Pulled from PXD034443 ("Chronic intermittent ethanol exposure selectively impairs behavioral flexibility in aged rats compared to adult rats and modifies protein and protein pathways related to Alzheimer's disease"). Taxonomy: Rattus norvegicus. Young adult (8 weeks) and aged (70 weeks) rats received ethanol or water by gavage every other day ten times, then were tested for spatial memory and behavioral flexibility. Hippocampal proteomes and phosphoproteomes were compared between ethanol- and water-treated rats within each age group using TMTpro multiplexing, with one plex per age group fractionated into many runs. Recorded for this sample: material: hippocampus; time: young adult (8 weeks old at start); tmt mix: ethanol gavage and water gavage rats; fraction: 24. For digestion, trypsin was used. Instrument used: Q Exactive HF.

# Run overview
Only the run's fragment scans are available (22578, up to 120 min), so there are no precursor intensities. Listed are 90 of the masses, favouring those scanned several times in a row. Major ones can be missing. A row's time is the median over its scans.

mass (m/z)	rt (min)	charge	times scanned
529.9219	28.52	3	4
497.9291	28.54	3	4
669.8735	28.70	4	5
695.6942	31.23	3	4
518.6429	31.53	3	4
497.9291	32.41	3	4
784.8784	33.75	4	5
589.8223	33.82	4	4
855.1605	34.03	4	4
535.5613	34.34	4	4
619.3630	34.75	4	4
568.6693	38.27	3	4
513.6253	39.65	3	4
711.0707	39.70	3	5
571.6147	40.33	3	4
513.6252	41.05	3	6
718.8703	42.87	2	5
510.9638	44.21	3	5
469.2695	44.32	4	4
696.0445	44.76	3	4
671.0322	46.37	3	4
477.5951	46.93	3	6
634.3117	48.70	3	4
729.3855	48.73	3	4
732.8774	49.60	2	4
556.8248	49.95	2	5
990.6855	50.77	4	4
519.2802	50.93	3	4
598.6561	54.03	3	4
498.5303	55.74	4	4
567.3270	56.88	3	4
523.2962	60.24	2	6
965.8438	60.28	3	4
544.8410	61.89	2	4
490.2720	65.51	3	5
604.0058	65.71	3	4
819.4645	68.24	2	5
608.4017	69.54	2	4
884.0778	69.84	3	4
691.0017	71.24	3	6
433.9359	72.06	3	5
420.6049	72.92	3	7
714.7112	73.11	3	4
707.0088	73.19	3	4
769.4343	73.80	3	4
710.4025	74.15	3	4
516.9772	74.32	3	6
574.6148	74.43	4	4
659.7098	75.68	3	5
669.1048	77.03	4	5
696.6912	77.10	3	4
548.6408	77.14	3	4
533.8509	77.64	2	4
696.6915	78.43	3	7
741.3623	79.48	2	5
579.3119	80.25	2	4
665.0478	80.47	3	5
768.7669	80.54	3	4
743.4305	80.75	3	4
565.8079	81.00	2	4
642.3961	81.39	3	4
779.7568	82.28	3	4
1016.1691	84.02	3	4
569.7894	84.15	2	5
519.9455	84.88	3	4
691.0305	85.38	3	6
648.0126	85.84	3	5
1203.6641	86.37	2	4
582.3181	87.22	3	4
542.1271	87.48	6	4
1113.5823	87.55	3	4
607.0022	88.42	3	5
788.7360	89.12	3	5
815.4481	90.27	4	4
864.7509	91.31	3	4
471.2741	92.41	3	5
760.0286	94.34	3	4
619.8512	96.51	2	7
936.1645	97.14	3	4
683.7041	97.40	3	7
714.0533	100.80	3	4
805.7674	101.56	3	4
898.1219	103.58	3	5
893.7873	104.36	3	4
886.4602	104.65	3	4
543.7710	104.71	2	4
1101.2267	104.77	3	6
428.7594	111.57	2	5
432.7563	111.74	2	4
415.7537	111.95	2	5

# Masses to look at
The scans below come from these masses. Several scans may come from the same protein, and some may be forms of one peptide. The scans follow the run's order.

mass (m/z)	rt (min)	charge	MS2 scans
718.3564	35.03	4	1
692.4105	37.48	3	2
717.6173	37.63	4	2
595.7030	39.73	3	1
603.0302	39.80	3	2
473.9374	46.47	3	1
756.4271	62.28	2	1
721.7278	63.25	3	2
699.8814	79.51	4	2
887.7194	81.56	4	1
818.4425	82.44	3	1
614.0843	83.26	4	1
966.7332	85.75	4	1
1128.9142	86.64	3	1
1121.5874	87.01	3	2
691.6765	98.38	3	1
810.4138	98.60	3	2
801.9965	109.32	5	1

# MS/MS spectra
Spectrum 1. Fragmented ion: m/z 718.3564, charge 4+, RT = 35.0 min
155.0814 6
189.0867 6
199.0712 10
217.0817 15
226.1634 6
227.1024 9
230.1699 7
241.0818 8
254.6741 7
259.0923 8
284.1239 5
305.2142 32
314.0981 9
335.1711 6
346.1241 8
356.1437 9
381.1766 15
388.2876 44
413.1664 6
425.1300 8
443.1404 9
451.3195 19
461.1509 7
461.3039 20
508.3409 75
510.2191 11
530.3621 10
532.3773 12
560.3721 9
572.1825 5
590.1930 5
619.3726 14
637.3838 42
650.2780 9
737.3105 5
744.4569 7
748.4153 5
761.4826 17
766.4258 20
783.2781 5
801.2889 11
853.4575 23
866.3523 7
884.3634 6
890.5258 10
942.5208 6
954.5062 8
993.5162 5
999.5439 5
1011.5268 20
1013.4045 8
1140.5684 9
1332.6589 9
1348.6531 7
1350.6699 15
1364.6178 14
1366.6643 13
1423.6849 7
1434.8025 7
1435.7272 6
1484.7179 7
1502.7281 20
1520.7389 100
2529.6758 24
Top hit: EDSEEQTVK(+304.21)PGPEEGTSEEGK(+304.21)
Conf.: very likely
Other candidates: ESDEEQTVK(+304.21)PGPEEGTSEEGK(+304.21) (long shot)
The order of two neighbouring residues is in doubt.
Protein: Microtubule-associated protein 1A (Map1a, P34926)
Interpreted peaks (first sequence): 451.3195 y(1) | 226.1634 y(1)²⁺ | 508.3409 y(2) | 254.6741 y(2)²⁺ | 637.3838 y(3) | 766.4258 y(4) | 853.4575 y(5) | 954.5062 y(6) | 1011.5268 y(7) | 1140.5684 y(8) | 1366.6643 y(10) | 1423.6849 y(11) | 1520.7389 y(12) | 461.1509 b(4) | 590.1930 b(5) | 1350.6699 b(9) | 619.3726 y(3)-H2O | 748.4153 y(4)-H2O | 993.5162 y(7)-H2O | 1348.6531 y(10)-H2O | 1502.7281 y(12)-H2O | 314.0981 b(3)-H2O | 443.1404 b(4)-H2O | 572.1825 b(5)-H2O | 801.2889 b(7)-H2O | 1332.6589 b(9)-H2O | 217.0817 a(2) | 155.0814 internal-PG | 189.0867 internal-TS | 227.1024 internal-PE | 241.0818 internal-EE-H2O | 259.0923 internal-EE | 284.1239 internal-GPE | 346.1241 internal-SEE | 356.1437 internal-PEE | 381.1766 internal-PGPE | 413.1664 internal-GPEE | 510.2191 internal-PGPEE | 530.3621 internal-K(+304.21)P | 532.3773 internal-VK(+304.21) | 761.4826 internal-QTVK(+304.21) | 305.2142 intact tag

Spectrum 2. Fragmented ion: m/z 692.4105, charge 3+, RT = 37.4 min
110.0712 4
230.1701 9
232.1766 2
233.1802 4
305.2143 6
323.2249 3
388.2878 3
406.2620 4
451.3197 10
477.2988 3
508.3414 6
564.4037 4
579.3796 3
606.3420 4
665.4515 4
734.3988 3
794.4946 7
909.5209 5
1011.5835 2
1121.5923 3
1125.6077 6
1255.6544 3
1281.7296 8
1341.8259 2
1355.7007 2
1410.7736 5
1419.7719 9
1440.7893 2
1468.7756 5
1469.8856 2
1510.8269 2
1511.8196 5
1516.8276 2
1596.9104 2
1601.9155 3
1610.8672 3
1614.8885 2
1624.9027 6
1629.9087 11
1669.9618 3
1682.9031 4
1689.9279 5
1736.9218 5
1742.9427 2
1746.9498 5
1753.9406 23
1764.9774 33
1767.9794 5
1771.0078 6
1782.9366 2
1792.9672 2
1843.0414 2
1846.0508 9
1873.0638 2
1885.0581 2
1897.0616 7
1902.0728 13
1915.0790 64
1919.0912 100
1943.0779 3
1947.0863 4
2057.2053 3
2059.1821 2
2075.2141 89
Top hit: (+304.21)-TAEQK(+304.21)DETLK(+304.21)
Conf.: very likely
Other candidates: none close
Protein: Microtubule-associated protein 1A (Map1a, P34926)
Interpreted peaks: 451.3197 y(1) | 564.4037 y(2) | 665.4515 y(3) | 794.4946 y(4) | 909.5209 y(5) | 1341.8259 y(6) | 1469.8856 y(7) | 1669.9618 y(9) | 406.2620 b(1) | 477.2988 b(2) | 606.3420 b(3) | 734.3988 b(4) | 1281.7296 b(6) | 1410.7736 b(7) | 1511.8196 b(8) | 1624.9027 b(9) | 1596.9104 a(9) | 2075.2141 p | 305.2143 intact tag

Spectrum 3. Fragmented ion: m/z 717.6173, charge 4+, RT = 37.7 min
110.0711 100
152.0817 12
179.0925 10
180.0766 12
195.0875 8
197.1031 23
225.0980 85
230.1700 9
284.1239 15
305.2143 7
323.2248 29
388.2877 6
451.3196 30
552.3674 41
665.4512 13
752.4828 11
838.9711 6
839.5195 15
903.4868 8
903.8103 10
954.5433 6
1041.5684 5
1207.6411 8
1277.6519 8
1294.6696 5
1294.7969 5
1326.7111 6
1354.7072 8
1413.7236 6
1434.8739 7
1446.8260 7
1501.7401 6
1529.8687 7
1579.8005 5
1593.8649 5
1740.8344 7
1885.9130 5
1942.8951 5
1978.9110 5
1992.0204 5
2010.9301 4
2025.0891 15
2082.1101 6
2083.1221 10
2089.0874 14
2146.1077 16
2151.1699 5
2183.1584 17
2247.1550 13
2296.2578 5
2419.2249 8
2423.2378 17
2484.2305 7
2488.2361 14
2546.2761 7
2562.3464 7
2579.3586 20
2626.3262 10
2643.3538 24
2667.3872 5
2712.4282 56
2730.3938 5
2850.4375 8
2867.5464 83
Top hit: (+304.21)-HSPGEITGPGGHFM(+15.99)TSDSSLTK(+304.21)
Conf.: very likely
Other candidates: none close
Protein: Microtubule-associated protein 1A (Map1a, P34926)
Interpreted peaks: 451.3196 y(1) | 552.3674 y(2) | 665.4512 y(3) | 752.4828 y(4) | 839.5195 y(5) | 954.5433 y(6) | 1041.5684 y(7) | 1294.6696 b(11) | 1413.7236 b(12)-H2O | 2010.9301 b(17)-H2O | 284.1239 internal-PGE | 110.0711 imm(H) | 305.2143 intact tag

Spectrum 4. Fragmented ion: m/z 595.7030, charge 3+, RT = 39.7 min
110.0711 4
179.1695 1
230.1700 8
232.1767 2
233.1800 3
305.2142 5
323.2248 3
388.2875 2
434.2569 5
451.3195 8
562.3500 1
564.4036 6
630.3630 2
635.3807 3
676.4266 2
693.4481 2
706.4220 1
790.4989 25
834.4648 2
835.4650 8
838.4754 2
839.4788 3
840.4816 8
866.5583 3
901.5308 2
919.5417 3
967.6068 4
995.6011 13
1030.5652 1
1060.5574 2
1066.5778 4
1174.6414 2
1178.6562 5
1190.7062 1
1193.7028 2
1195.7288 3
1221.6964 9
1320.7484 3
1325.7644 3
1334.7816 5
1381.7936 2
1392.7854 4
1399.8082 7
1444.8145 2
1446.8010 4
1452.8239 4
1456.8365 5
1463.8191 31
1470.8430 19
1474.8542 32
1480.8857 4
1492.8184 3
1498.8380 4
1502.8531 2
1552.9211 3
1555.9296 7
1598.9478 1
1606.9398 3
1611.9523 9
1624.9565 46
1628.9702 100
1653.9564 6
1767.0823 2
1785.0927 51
Top hit: (+304.21)-EK(+304.21)EPELK(+304.21)
Conf.: near certain
Other candidates: none close
Protein: Microtubule-associated protein 1A (Map1a, P34926)
Interpreted peaks: 451.3195 y(1) | 564.4036 y(2) | 693.4481 y(3) | 790.4989 y(4) | 919.5417 y(5) | 676.4266 y(6)²⁺ | 434.2569 b(1) | 866.5583 b(2) | 995.6011 b(3) | 1221.6964 b(5) | 1334.7816 b(6) | 901.5308 y(5)-H2O | 967.6068 a(3) | 1193.7028 a(5) | 1785.0927 p | 305.2142 intact tag

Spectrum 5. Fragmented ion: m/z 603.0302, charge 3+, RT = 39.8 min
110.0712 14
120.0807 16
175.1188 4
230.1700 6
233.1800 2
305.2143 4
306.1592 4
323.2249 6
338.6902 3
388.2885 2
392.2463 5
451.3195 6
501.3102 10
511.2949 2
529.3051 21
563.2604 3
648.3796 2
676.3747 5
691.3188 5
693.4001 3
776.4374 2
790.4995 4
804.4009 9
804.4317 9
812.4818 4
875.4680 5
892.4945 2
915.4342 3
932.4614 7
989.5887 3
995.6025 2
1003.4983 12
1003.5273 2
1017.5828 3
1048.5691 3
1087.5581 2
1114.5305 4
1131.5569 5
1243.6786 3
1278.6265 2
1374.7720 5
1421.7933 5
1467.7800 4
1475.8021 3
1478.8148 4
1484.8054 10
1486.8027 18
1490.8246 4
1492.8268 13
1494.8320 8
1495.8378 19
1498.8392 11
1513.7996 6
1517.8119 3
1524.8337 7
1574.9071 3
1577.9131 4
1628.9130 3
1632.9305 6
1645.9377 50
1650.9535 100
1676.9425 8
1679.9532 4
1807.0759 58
Top hit: no confident match

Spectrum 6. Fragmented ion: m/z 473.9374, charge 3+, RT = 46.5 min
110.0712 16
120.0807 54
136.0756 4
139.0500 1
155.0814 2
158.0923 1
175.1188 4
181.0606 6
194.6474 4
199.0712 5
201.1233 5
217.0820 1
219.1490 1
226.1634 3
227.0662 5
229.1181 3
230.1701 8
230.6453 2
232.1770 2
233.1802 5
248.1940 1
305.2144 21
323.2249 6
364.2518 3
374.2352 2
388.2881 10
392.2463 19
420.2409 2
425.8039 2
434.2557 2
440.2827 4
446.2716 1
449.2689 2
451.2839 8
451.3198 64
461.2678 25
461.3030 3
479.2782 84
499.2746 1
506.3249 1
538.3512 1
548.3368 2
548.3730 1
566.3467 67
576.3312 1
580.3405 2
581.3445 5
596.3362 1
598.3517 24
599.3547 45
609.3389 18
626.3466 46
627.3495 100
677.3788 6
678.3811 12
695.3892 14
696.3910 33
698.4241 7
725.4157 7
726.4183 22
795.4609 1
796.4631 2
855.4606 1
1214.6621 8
Top hit: (+304.21)-SSFVEDK(+304.21)
Conf.: near certain
Other candidates: none close
Protein: Microtubule-associated protein 1A (Map1a, P34926)
Interpreted peaks: 451.3198 y(1) | 226.1634 y(1)²⁺ | 566.3467 y(2) | 695.3892 y(3) | 392.2463 b(1) | 479.2782 b(2) | 626.3466 b(3) | 725.4157 b(4) | 548.3368 y(2)-H2O | 677.3788 y(3)-H2O | 461.2678 b(2)-H2O | 364.2518 a(1) | 451.2839 a(2) | 598.3517 a(3) | 201.1233 internal-VE-CO | 229.1181 internal-VE | 120.0807 imm(F) | 305.2144 intact tag

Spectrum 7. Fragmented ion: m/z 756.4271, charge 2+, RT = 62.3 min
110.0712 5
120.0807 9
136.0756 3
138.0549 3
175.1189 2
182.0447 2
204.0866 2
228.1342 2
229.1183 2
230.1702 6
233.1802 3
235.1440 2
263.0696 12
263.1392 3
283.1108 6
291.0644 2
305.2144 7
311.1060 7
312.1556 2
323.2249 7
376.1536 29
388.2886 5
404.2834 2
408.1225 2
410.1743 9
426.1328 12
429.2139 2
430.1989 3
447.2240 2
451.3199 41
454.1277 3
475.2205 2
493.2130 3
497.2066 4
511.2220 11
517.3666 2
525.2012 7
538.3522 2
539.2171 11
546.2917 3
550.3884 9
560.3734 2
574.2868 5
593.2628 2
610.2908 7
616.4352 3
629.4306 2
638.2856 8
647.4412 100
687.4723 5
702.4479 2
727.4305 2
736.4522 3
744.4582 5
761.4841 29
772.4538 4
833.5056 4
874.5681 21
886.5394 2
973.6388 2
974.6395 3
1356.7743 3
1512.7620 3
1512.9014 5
Top hit: LDM(+15.99)YVLNPVK(+304.21)
Conf.: near certain
Other candidates: none close
Protein: Microtubule-associated protein 1A (Map1a, P34926)
Interpreted peaks: 451.3199 y(1) | 550.3884 y(2) | 647.4412 y(3) | 761.4841 y(4) | 874.5681 y(5) | 973.6388 y(6) | 229.1183 b(2) | 376.1536 b(3) | 539.2171 b(4) | 638.2856 b(5) | 629.4306 y(3)-H2O | 744.4582 y(4)-NH3 | 312.1556 b(3)-CH4SO | 475.2205 b(4)-CH4SO | 574.2868 b(5)-CH4SO | 511.2220 a(4) | 610.2908 a(5) | 228.1342 internal-LN | 235.1440 internal-YV-CO | 263.0696 internal-DM(+15.99) | 263.1392 internal-YV | 283.1108 internal-M(+15.99)Y-CO | 311.1060 internal-M(+15.99)Y | 410.1743 internal-M(+15.99)YV | 426.1328 internal-DM(+15.99)Y | 525.2012 internal-DM(+15.99)YV | 136.0756 imm(Y) | 305.2144 intact tag

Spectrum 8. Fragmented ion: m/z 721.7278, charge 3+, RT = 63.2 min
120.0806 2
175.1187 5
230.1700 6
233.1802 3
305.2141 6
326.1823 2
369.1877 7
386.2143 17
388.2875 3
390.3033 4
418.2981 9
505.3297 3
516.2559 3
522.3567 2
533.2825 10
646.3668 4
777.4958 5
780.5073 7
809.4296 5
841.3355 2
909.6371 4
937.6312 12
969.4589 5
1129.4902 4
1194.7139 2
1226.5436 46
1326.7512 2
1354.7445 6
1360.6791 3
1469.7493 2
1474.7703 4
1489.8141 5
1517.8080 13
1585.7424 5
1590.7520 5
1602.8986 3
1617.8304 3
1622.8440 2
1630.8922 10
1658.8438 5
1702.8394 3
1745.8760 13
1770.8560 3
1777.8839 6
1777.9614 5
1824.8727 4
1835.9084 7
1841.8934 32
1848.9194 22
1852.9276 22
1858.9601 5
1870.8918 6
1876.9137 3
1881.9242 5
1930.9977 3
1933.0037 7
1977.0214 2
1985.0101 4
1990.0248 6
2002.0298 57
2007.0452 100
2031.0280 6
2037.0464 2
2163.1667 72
Top hit: (+304.21)-LSK(+304.21)PC(+57.02)C(+57.02)YIFPGGR
Conf.: near certain
Other candidates: none close
Protein: Microtubule-associated protein 1A (Map1a, P34926) (or a close relative)
Interpreted peaks: 175.1187 y(1) | 386.2143 y(4) | 533.2825 y(5) | 646.3668 y(6) | 809.4296 y(7) | 969.4589 y(8) | 1129.4902 y(9) | 1226.5436 y(10) | 1658.8438 y(11) | 1745.8760 y(12) | 418.2981 b(1) | 505.3297 b(2) | 937.6312 b(3) | 1194.7139 b(5) | 1354.7445 b(6) | 1517.8080 b(7) | 1630.8922 b(8) | 1777.9614 b(9) | 369.1877 y(4)-NH3 | 516.2559 y(5)-NH3 | 390.3033 a(1) | 909.6371 a(3) | 1326.7512 a(6) | 1489.8141 a(7) | 1602.8986 a(8) | 2163.1667 p | 841.3355 internal-PC(+57.02)C(+57.02)YIF | 120.0806 imm(F) | 305.2141 intact tag

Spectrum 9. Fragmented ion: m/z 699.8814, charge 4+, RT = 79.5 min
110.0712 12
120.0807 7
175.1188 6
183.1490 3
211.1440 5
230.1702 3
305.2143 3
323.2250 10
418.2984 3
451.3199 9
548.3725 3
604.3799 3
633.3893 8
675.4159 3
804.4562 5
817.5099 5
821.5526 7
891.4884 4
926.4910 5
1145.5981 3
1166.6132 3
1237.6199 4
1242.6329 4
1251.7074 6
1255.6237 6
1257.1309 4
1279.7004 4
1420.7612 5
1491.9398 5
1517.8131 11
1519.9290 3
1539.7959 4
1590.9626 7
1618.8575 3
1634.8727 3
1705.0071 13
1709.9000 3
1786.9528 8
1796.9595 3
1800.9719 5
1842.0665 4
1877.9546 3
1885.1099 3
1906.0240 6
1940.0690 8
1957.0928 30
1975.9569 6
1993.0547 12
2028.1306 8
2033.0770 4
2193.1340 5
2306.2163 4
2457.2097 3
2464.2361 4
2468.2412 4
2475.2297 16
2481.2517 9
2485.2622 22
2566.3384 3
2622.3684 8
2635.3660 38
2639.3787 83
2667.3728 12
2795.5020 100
Top hit: unknown

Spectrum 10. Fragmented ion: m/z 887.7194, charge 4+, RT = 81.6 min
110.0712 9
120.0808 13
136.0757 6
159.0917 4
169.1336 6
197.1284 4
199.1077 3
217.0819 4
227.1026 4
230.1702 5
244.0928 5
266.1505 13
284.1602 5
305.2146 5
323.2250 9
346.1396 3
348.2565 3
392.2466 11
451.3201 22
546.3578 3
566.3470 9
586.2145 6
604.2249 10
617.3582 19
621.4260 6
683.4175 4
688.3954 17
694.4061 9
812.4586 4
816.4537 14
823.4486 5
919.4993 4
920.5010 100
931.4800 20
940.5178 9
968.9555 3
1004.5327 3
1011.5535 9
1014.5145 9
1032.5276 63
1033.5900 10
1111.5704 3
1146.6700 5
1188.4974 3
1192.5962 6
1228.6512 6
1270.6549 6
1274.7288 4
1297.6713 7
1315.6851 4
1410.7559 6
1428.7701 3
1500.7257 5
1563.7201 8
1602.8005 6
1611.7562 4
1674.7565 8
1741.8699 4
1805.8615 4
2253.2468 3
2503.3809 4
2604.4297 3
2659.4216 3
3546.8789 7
Top hit: (+304.21)-SPQAQDTPVSIAGGQTGC(+57.02)TIQLLPEQDK(+304.21)
Conf.: near certain
Other candidates: none close
Protein: a variant or close relative of Microtubule-associated protein 1A (Map1a, P34926)
Interpreted peaks: 451.3201 y(1) | 566.3470 y(2) | 694.4061 y(3) | 823.4486 y(4) | 920.5010 y(5) | 1033.5900 y(6) | 1146.6700 y(7) | 1274.7288 y(8) | 392.2466 b(1) | 617.3582 b(3) | 688.3954 b(4) | 816.4537 b(5) | 931.4800 b(6) | 1032.5276 b(7) | 1228.6512 b(9) | 1315.6851 b(10) | 1428.7701 b(11) | 1014.5145 b(7)-H2O | 1111.5704 b(8)-H2O | 1297.6713 b(10)-H2O | 1410.7559 b(11)-H2O | 1004.5327 a(7) | 169.1336 internal-PV-CO | 197.1284 internal-PV | 199.1077 internal-TP | 217.0819 internal-DT | 227.1026 internal-PE | 244.0928 internal-QD | 266.1505 internal-PVS-H2O | 284.1602 internal-PVS | 305.2146 intact tag

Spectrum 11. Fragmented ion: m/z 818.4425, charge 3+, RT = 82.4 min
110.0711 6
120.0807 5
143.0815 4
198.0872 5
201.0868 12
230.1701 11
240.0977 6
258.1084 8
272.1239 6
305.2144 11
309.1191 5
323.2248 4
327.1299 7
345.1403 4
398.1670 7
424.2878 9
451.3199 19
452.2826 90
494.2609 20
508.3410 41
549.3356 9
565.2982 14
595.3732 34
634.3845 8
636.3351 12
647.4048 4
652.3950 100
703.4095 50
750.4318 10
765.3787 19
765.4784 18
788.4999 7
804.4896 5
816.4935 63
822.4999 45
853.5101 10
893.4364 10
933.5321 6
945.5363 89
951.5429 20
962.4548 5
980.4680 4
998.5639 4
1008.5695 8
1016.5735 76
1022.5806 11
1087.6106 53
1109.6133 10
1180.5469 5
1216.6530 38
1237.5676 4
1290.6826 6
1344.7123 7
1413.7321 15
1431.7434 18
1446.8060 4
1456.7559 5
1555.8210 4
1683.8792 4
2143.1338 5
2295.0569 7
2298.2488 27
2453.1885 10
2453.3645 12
Top hit: (+304.21)-FPPGLEAAEQSAEGLGSGK(+304.21)
Conf.: near certain
Other candidates: none close
Protein: Microtubule-associated protein 1A (Map1a, P34926)
Interpreted peaks: 451.3199 y(1) | 508.3410 y(2) | 595.3732 y(3) | 652.3950 y(4) | 765.4784 y(5) | 822.4999 y(6) | 951.5429 y(7) | 1022.5806 y(8) | 1109.6133 y(9) | 452.2826 b(1) | 549.3356 b(2) | 703.4095 b(4) | 816.4935 b(5) | 945.5363 b(6) | 1016.5735 b(7) | 1087.6106 b(8) | 1216.6530 b(9) | 1344.7123 b(10) | 1431.7434 b(11) | 634.3845 y(4)-H2O | 804.4896 y(6)-H2O | 933.5321 y(7)-H2O | 998.5639 b(7)-H2O | 1413.7321 b(11)-H2O | 424.2878 a(1) | 788.4999 a(5) | 143.0815 internal-AA | 201.0868 internal-EA | 240.0977 internal-EQ-H2O | 258.1084 internal-EQ | 272.1239 internal-EAA | 327.1299 internal-EQS-H2O | 345.1403 internal-EQS | 494.2609 internal-PPGLE | 565.2982 internal-PPGLEA | 120.0807 imm(F) | 305.2144 intact tag

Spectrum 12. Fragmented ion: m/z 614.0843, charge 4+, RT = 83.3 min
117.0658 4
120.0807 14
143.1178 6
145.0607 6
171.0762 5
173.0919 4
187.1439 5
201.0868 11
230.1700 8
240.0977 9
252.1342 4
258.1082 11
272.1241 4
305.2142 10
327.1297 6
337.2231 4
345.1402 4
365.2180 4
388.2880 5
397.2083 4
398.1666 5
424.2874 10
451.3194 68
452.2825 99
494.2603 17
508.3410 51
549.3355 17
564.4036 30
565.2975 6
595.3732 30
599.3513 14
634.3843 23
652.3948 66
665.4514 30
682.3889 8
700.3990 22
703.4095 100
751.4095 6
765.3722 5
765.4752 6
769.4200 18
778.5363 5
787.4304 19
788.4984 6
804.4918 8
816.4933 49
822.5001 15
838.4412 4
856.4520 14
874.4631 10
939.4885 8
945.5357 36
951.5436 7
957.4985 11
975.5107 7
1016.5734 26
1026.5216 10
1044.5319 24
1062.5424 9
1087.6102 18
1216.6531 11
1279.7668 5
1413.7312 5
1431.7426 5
The same neutral mass as scan 11, in a different charge state. Recurring here: that scan's b(11), y(1), y(2), y(3), y(4), y(5), y(6) and y(7).
Top hit: (+304.21)-FPPGLEAAEQSAEGLGSGK(+304.21)
Conf.: near certain
Other candidates: none close
Protein: Microtubule-associated protein 1A (Map1a, P34926)
Interpreted peaks: 451.3194 y(1) | 508.3410 y(2) | 595.3732 y(3) | 652.3948 y(4) | 765.4752 y(5) | 822.5001 y(6) | 951.5436 y(7) | 452.2825 b(1) | 549.3355 b(2) | 703.4095 b(4) | 816.4933 b(5) | 945.5357 b(6) | 1016.5734 b(7) | 1087.6102 b(8) | 1216.6531 b(9) | 1431.7426 b(11) | 634.3843 y(4)-H2O | 804.4918 y(6)-H2O | 1413.7312 b(11)-H2O | 424.2874 a(1) | 788.4984 a(5) | 117.0658 internal-GS-CO | 145.0607 internal-GS | 173.0919 internal-EA-CO | 201.0868 internal-EA | 240.0977 internal-EQ-H2O | 252.1342 internal-PPG | 258.1082 internal-EQ | 272.1241 internal-EAA | 327.1297 internal-EQS-H2O | 345.1402 internal-EQS | 365.2180 internal-PPGL | 397.2083 internal-PGLE | 494.2603 internal-PPGLE | 565.2975 internal-PPGLEA | 120.0807 imm(F) | 305.2142 intact tag

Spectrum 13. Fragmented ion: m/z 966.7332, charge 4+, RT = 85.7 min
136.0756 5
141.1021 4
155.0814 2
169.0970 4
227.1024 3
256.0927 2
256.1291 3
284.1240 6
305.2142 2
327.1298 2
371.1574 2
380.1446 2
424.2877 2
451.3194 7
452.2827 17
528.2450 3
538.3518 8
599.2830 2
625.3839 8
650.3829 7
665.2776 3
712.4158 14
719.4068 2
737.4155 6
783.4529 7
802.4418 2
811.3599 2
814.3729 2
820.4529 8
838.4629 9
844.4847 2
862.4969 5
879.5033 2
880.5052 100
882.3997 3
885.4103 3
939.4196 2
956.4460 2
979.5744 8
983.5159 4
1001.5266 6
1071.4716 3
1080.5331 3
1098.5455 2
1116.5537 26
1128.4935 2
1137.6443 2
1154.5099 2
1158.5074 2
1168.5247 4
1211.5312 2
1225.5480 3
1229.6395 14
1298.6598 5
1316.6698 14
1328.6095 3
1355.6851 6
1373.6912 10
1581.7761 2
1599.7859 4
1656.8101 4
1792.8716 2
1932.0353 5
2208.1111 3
Top hit: (+304.21)-FPTSTYDLSGPEGPGPFEASQAADSAVPASSSK(+304.21)
Conf.: near certain
Other candidates: none close
Protein: Microtubule-associated protein 1A (Map1a, P34926)
Interpreted peaks: 451.3194 y(1) | 538.3518 y(2) | 625.3839 y(3) | 712.4158 y(4) | 783.4529 y(5) | 880.5052 y(6) | 979.5744 y(7) | 1137.6443 y(9) | 2208.1111 y(20) | 452.2827 b(1) | 650.3829 b(3) | 737.4155 b(4) | 838.4629 b(5) | 1001.5266 b(6) | 1116.5537 b(7) | 1229.6395 b(8) | 1316.6698 b(9) | 1373.6912 b(10) | 1599.7859 b(12) | 1656.8101 b(13) | 862.4969 y(6)-H2O | 719.4068 b(4)-H2O | 820.4529 b(5)-H2O | 983.5159 b(6)-H2O | 1098.5455 b(7)-H2O | 1298.6598 b(9)-H2O | 1355.6851 b(10)-H2O | 1581.7761 b(12)-H2O | 1792.8716 b(15)-H2O | 424.2877 a(1) | 141.1021 internal-PA-CO | 155.0814 internal-GP | 169.0970 internal-PA | 227.1024 internal-PE | 256.1291 internal-PAS | 284.1240 internal-GPE | 371.1574 internal-SGPE | 380.1446 internal-TYD | 528.2450 internal-PGPFE | 599.2830 internal-PGPFEA | 665.2776 internal-PTSTYD | 136.0756 imm(Y) | 305.2142 intact tag

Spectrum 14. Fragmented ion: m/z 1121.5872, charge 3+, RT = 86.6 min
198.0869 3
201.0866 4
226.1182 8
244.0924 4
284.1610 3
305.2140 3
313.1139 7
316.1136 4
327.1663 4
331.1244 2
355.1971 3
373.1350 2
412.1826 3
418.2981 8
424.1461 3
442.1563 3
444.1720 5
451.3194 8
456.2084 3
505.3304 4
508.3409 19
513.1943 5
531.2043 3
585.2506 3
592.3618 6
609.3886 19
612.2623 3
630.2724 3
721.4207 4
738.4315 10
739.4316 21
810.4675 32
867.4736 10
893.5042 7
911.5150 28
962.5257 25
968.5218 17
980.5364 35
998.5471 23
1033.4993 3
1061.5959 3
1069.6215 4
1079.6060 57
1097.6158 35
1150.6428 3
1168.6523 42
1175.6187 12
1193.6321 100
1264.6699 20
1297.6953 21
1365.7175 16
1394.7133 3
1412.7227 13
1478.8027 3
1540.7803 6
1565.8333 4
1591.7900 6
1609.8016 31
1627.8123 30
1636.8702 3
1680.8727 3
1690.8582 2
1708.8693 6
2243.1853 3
Top hit: (+304.21)-LSSFATSVAEDQSVASLTAPQTEETGK(+304.21)
Conf.: near certain
Other candidates: none close
Protein: Microtubule-associated protein 1A (Map1a, P34926)
Interpreted peaks: 451.3194 y(1) | 508.3409 y(2) | 609.3886 y(3) | 738.4315 y(4) | 867.4736 y(5) | 968.5218 y(6) | 1193.6321 y(8) | 1264.6699 y(9) | 1365.7175 y(10) | 1478.8027 y(11) | 1565.8333 y(12) | 1636.8702 y(13) | 418.2981 b(1) | 505.3304 b(2) | 592.3618 b(3) | 739.4316 b(4) | 810.4675 b(5) | 911.5150 b(6) | 998.5471 b(7) | 1097.6158 b(8) | 1168.6523 b(9) | 1297.6953 b(10) | 1412.7227 b(11) | 1540.7803 b(12) | 1627.8123 b(13) | 1175.6187 y(8)-H2O | 721.4207 b(4)-H2O | 893.5042 b(6)-H2O | 980.5364 b(7)-H2O | 1079.6060 b(8)-H2O | 1150.6428 b(9)-H2O | 1394.7133 b(11)-H2O | 1609.8016 b(13)-H2O | 1708.8693 b(14)-H2O | 1069.6215 a(8) | 201.0866 internal-AE | 226.1182 internal-PQ | 244.0924 internal-DQ | 313.1139 internal-DQS-H2O | 316.1136 internal-AED | 327.1663 internal-PQT | 331.1244 internal-DQS | 373.1350 internal-EDQ | 444.1720 internal-AEDQ | 456.2084 internal-PQTE | 585.2506 internal-PQTEE | 305.2140 intact tag

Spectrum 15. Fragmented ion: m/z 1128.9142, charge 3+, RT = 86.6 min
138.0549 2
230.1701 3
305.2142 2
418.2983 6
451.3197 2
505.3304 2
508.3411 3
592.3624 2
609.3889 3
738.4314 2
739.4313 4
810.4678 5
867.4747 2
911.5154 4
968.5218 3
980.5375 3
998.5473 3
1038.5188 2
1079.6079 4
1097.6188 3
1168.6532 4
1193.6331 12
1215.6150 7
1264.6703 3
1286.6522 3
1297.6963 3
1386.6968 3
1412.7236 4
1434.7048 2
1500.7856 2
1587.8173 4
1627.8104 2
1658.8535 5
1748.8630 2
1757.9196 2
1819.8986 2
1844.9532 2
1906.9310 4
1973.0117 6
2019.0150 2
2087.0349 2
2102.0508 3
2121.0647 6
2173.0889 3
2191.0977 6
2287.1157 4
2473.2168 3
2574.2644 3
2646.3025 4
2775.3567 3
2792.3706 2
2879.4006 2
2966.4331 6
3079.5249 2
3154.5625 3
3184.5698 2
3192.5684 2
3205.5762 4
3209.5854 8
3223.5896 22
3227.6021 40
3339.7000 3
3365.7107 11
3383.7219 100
Top hit: unknown

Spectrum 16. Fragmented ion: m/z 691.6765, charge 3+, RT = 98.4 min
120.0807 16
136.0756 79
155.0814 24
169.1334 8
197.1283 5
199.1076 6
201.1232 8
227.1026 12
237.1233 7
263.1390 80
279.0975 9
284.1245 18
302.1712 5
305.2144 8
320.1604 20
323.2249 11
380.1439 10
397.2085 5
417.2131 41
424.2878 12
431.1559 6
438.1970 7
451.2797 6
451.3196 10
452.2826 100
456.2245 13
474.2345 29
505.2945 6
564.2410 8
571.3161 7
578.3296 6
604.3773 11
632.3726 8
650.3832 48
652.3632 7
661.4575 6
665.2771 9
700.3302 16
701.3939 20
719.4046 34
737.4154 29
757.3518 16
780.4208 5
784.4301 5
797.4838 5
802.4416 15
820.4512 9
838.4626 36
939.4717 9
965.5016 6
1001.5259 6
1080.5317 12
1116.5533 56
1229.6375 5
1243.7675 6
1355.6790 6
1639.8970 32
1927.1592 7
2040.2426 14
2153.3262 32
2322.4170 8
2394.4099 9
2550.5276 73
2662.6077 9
Against scan 13, this peptide measures about 1790.90 Da lighter. The peaks in common include scan 13's b(1), b(3), b(4), b(5), b(6), b(7) and b(8). Shifted by that mass: that scan's y(20) to 417.2131 (y(4) here).
Top hit: (+304.21)-FPTSTYDLSGPEGPGPF
Conf.: near certain
Other candidates: none close
Protein: Microtubule-associated protein 1A (Map1a, P34926)
Interpreted peaks: 263.1390 y(2) | 320.1604 y(3) | 417.2131 y(4) | 474.2345 y(5) | 700.3302 y(7) | 757.3518 y(8) | 452.2826 b(1) | 650.3832 b(3) | 737.4154 b(4) | 838.4626 b(5) | 1001.5259 b(6) | 1116.5533 b(7) | 1229.6375 b(8) | 632.3726 b(3)-H2O | 719.4046 b(4)-H2O | 820.4512 b(5)-H2O | 1355.6790 b(10)-H2O | 424.2878 a(1) | 155.0814 internal-GP | 199.1076 internal-PT | 201.1232 internal-LS | 227.1026 internal-PE | 279.0975 internal-YD | 284.1245 internal-GPE | 380.1439 internal-TYD | 438.1970 internal-PEGPG | 665.2771 internal-PTSTYD | 120.0807 imm(F) | 136.0756 imm(Y) | 305.2144 intact tag

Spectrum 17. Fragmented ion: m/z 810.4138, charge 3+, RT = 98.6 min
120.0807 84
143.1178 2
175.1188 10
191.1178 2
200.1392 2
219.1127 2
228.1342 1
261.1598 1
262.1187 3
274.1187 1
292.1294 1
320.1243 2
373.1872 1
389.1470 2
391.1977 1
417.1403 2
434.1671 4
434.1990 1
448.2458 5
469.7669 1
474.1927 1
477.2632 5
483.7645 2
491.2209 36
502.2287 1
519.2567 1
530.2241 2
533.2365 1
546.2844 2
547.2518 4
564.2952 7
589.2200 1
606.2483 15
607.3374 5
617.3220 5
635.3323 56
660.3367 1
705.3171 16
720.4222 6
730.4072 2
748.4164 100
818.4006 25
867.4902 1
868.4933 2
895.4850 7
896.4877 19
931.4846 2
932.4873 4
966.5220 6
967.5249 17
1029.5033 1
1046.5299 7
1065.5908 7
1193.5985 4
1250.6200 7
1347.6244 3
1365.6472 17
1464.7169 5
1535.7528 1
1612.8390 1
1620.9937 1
Top hit: (+304.21)-GDSALFAVNGFN(+0.98)ILVDGGSDR
Conf.: very likely
Other candidates: none close
Protein: Microtubule-associated protein 1A (Map1a, P34926)
Interpreted peaks: 175.1188 y(1) | 434.1990 y(4) | 491.2209 y(5) | 606.2483 y(6) | 705.3171 y(7) | 818.4006 y(8) | 931.4846 y(9) | 477.2632 b(2) | 564.2952 b(3) | 635.3323 b(4) | 748.4164 b(5) | 895.4850 b(6) | 966.5220 b(7) | 1065.5908 b(8) | 474.1927 y(5)-NH3 | 589.2200 y(6)-NH3 | 1347.6244 y(13)-NH3 | 546.2844 b(3)-H2O | 617.3220 b(4)-H2O | 730.4072 b(5)-H2O | 607.3374 a(4) | 720.4222 a(5) | 867.4902 a(6) | 191.1178 internal-FA-CO | 219.1127 internal-FA | 261.1598 internal-LF | 320.1243 internal-GFN(+0.98) | 434.1671 internal-NGFN(+0.98) | 120.0807 imm(F)

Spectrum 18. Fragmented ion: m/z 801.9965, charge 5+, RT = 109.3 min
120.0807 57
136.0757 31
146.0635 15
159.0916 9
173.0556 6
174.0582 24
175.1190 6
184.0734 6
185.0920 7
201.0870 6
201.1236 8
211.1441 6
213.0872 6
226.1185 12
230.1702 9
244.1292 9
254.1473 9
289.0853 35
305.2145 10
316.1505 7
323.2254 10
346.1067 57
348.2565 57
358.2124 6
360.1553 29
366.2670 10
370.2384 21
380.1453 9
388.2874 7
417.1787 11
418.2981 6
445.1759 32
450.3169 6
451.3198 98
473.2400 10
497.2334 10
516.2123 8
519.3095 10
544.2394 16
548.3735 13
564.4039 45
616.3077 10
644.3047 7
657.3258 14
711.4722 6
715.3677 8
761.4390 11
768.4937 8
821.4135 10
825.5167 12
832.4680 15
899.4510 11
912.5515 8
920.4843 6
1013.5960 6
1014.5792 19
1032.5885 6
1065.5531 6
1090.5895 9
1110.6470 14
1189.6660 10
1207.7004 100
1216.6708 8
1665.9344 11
Top hit: (+42.01)-MDGVAEFSEYVSETVDVPSPFDLLEPPTSGGFLK(+304.21)
Conf.: very likely
Other candidates: none close
Protein: Microtubule-associated protein 1A (Map1a, P34926)
Interpreted peaks: 451.3198 y(1) | 564.4039 y(2) | 711.4722 y(3) | 768.4937 y(4) | 825.5167 y(5) | 912.5515 y(6) | 1013.5960 y(7) | 1110.6470 y(8) | 1207.7004 y(9) | 174.0582 b(1) | 289.0853 b(2) | 346.1067 b(3) | 445.1759 b(4) | 516.2123 b(5) | 146.0635 a(1) | 417.1787 a(4) | 173.0556 internal-DG | 185.0920 internal-PS | 201.0870 internal-AE | 201.1236 internal-TV | 316.1505 internal-VSE | 360.1553 internal-PFD | 380.1453 internal-SEY | 473.2400 internal-PFDL | 497.2334 internal-PPTSGG | 544.2394 internal-PSPFD | 657.3258 internal-PSPFDL | 715.3677 internal-PFDLLE | 120.0807 imm(F) | 136.0757 imm(Y) | 305.2145 intact tag

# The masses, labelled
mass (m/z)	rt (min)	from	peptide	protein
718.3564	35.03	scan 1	EDSEEQTVK(+304.21)PGPEEGTSEEGK(+304.21)	Map1a
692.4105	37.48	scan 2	(+304.21)-TAEQK(+304.21)DETLK(+304.21)	Map1a
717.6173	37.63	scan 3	(+304.21)-HSPGEITGPGGHFM(+15.99)TSDSSLTK(+304.21)	Map1a
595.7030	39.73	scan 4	(+304.21)-EK(+304.21)EPELK(+304.21)	Map1a
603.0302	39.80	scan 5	no label	-
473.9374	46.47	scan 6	(+304.21)-SSFVEDK(+304.21)	Map1a
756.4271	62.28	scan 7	LDM(+15.99)YVLNPVK(+304.21)	Map1a
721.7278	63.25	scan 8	(+304.21)-LSK(+304.21)PC(+57.02)C(+57.02)YIFPGGR	Map1a (or a close relative)
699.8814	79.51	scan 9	no label	-
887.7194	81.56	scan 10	(+304.21)-SPQAQDTPVSIAGGQTGC(+57.02)TIQLLPEQDK(+304.21)	a variant or close relative of Map1a
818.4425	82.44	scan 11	(+304.21)-FPPGLEAAEQSAEGLGSGK(+304.21)	Map1a
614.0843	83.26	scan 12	(+304.21)-FPPGLEAAEQSAEGLGSGK(+304.21)	Map1a
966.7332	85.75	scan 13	(+304.21)-FPTSTYDLSGPEGPGPFEASQAADSAVPASSSK(+304.21)	Map1a
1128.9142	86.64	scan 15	no label	-
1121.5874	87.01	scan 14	(+304.21)-LSSFATSVAEDQSVASLTAPQTEETGK(+304.21)	Map1a
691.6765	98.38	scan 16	(+304.21)-FPTSTYDLSGPEGPGPF	Map1a
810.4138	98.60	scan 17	(+304.21)-GDSALFAVNGFN(+0.98)ILVDGGSDR	Map1a
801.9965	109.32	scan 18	(+42.01)-MDGVAEFSEYVSETVDVPSPFDLLEPPTSGGFLK(+304.21)	Map1a

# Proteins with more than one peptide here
- Scans 1, 2, 3, 4, 6, 7, 8, 10, 11, 12, 13, 14, 16, 17 and 18: 14 peptides of Microtubule-associated protein 1A (Map1a, P34926) or of its close relatives.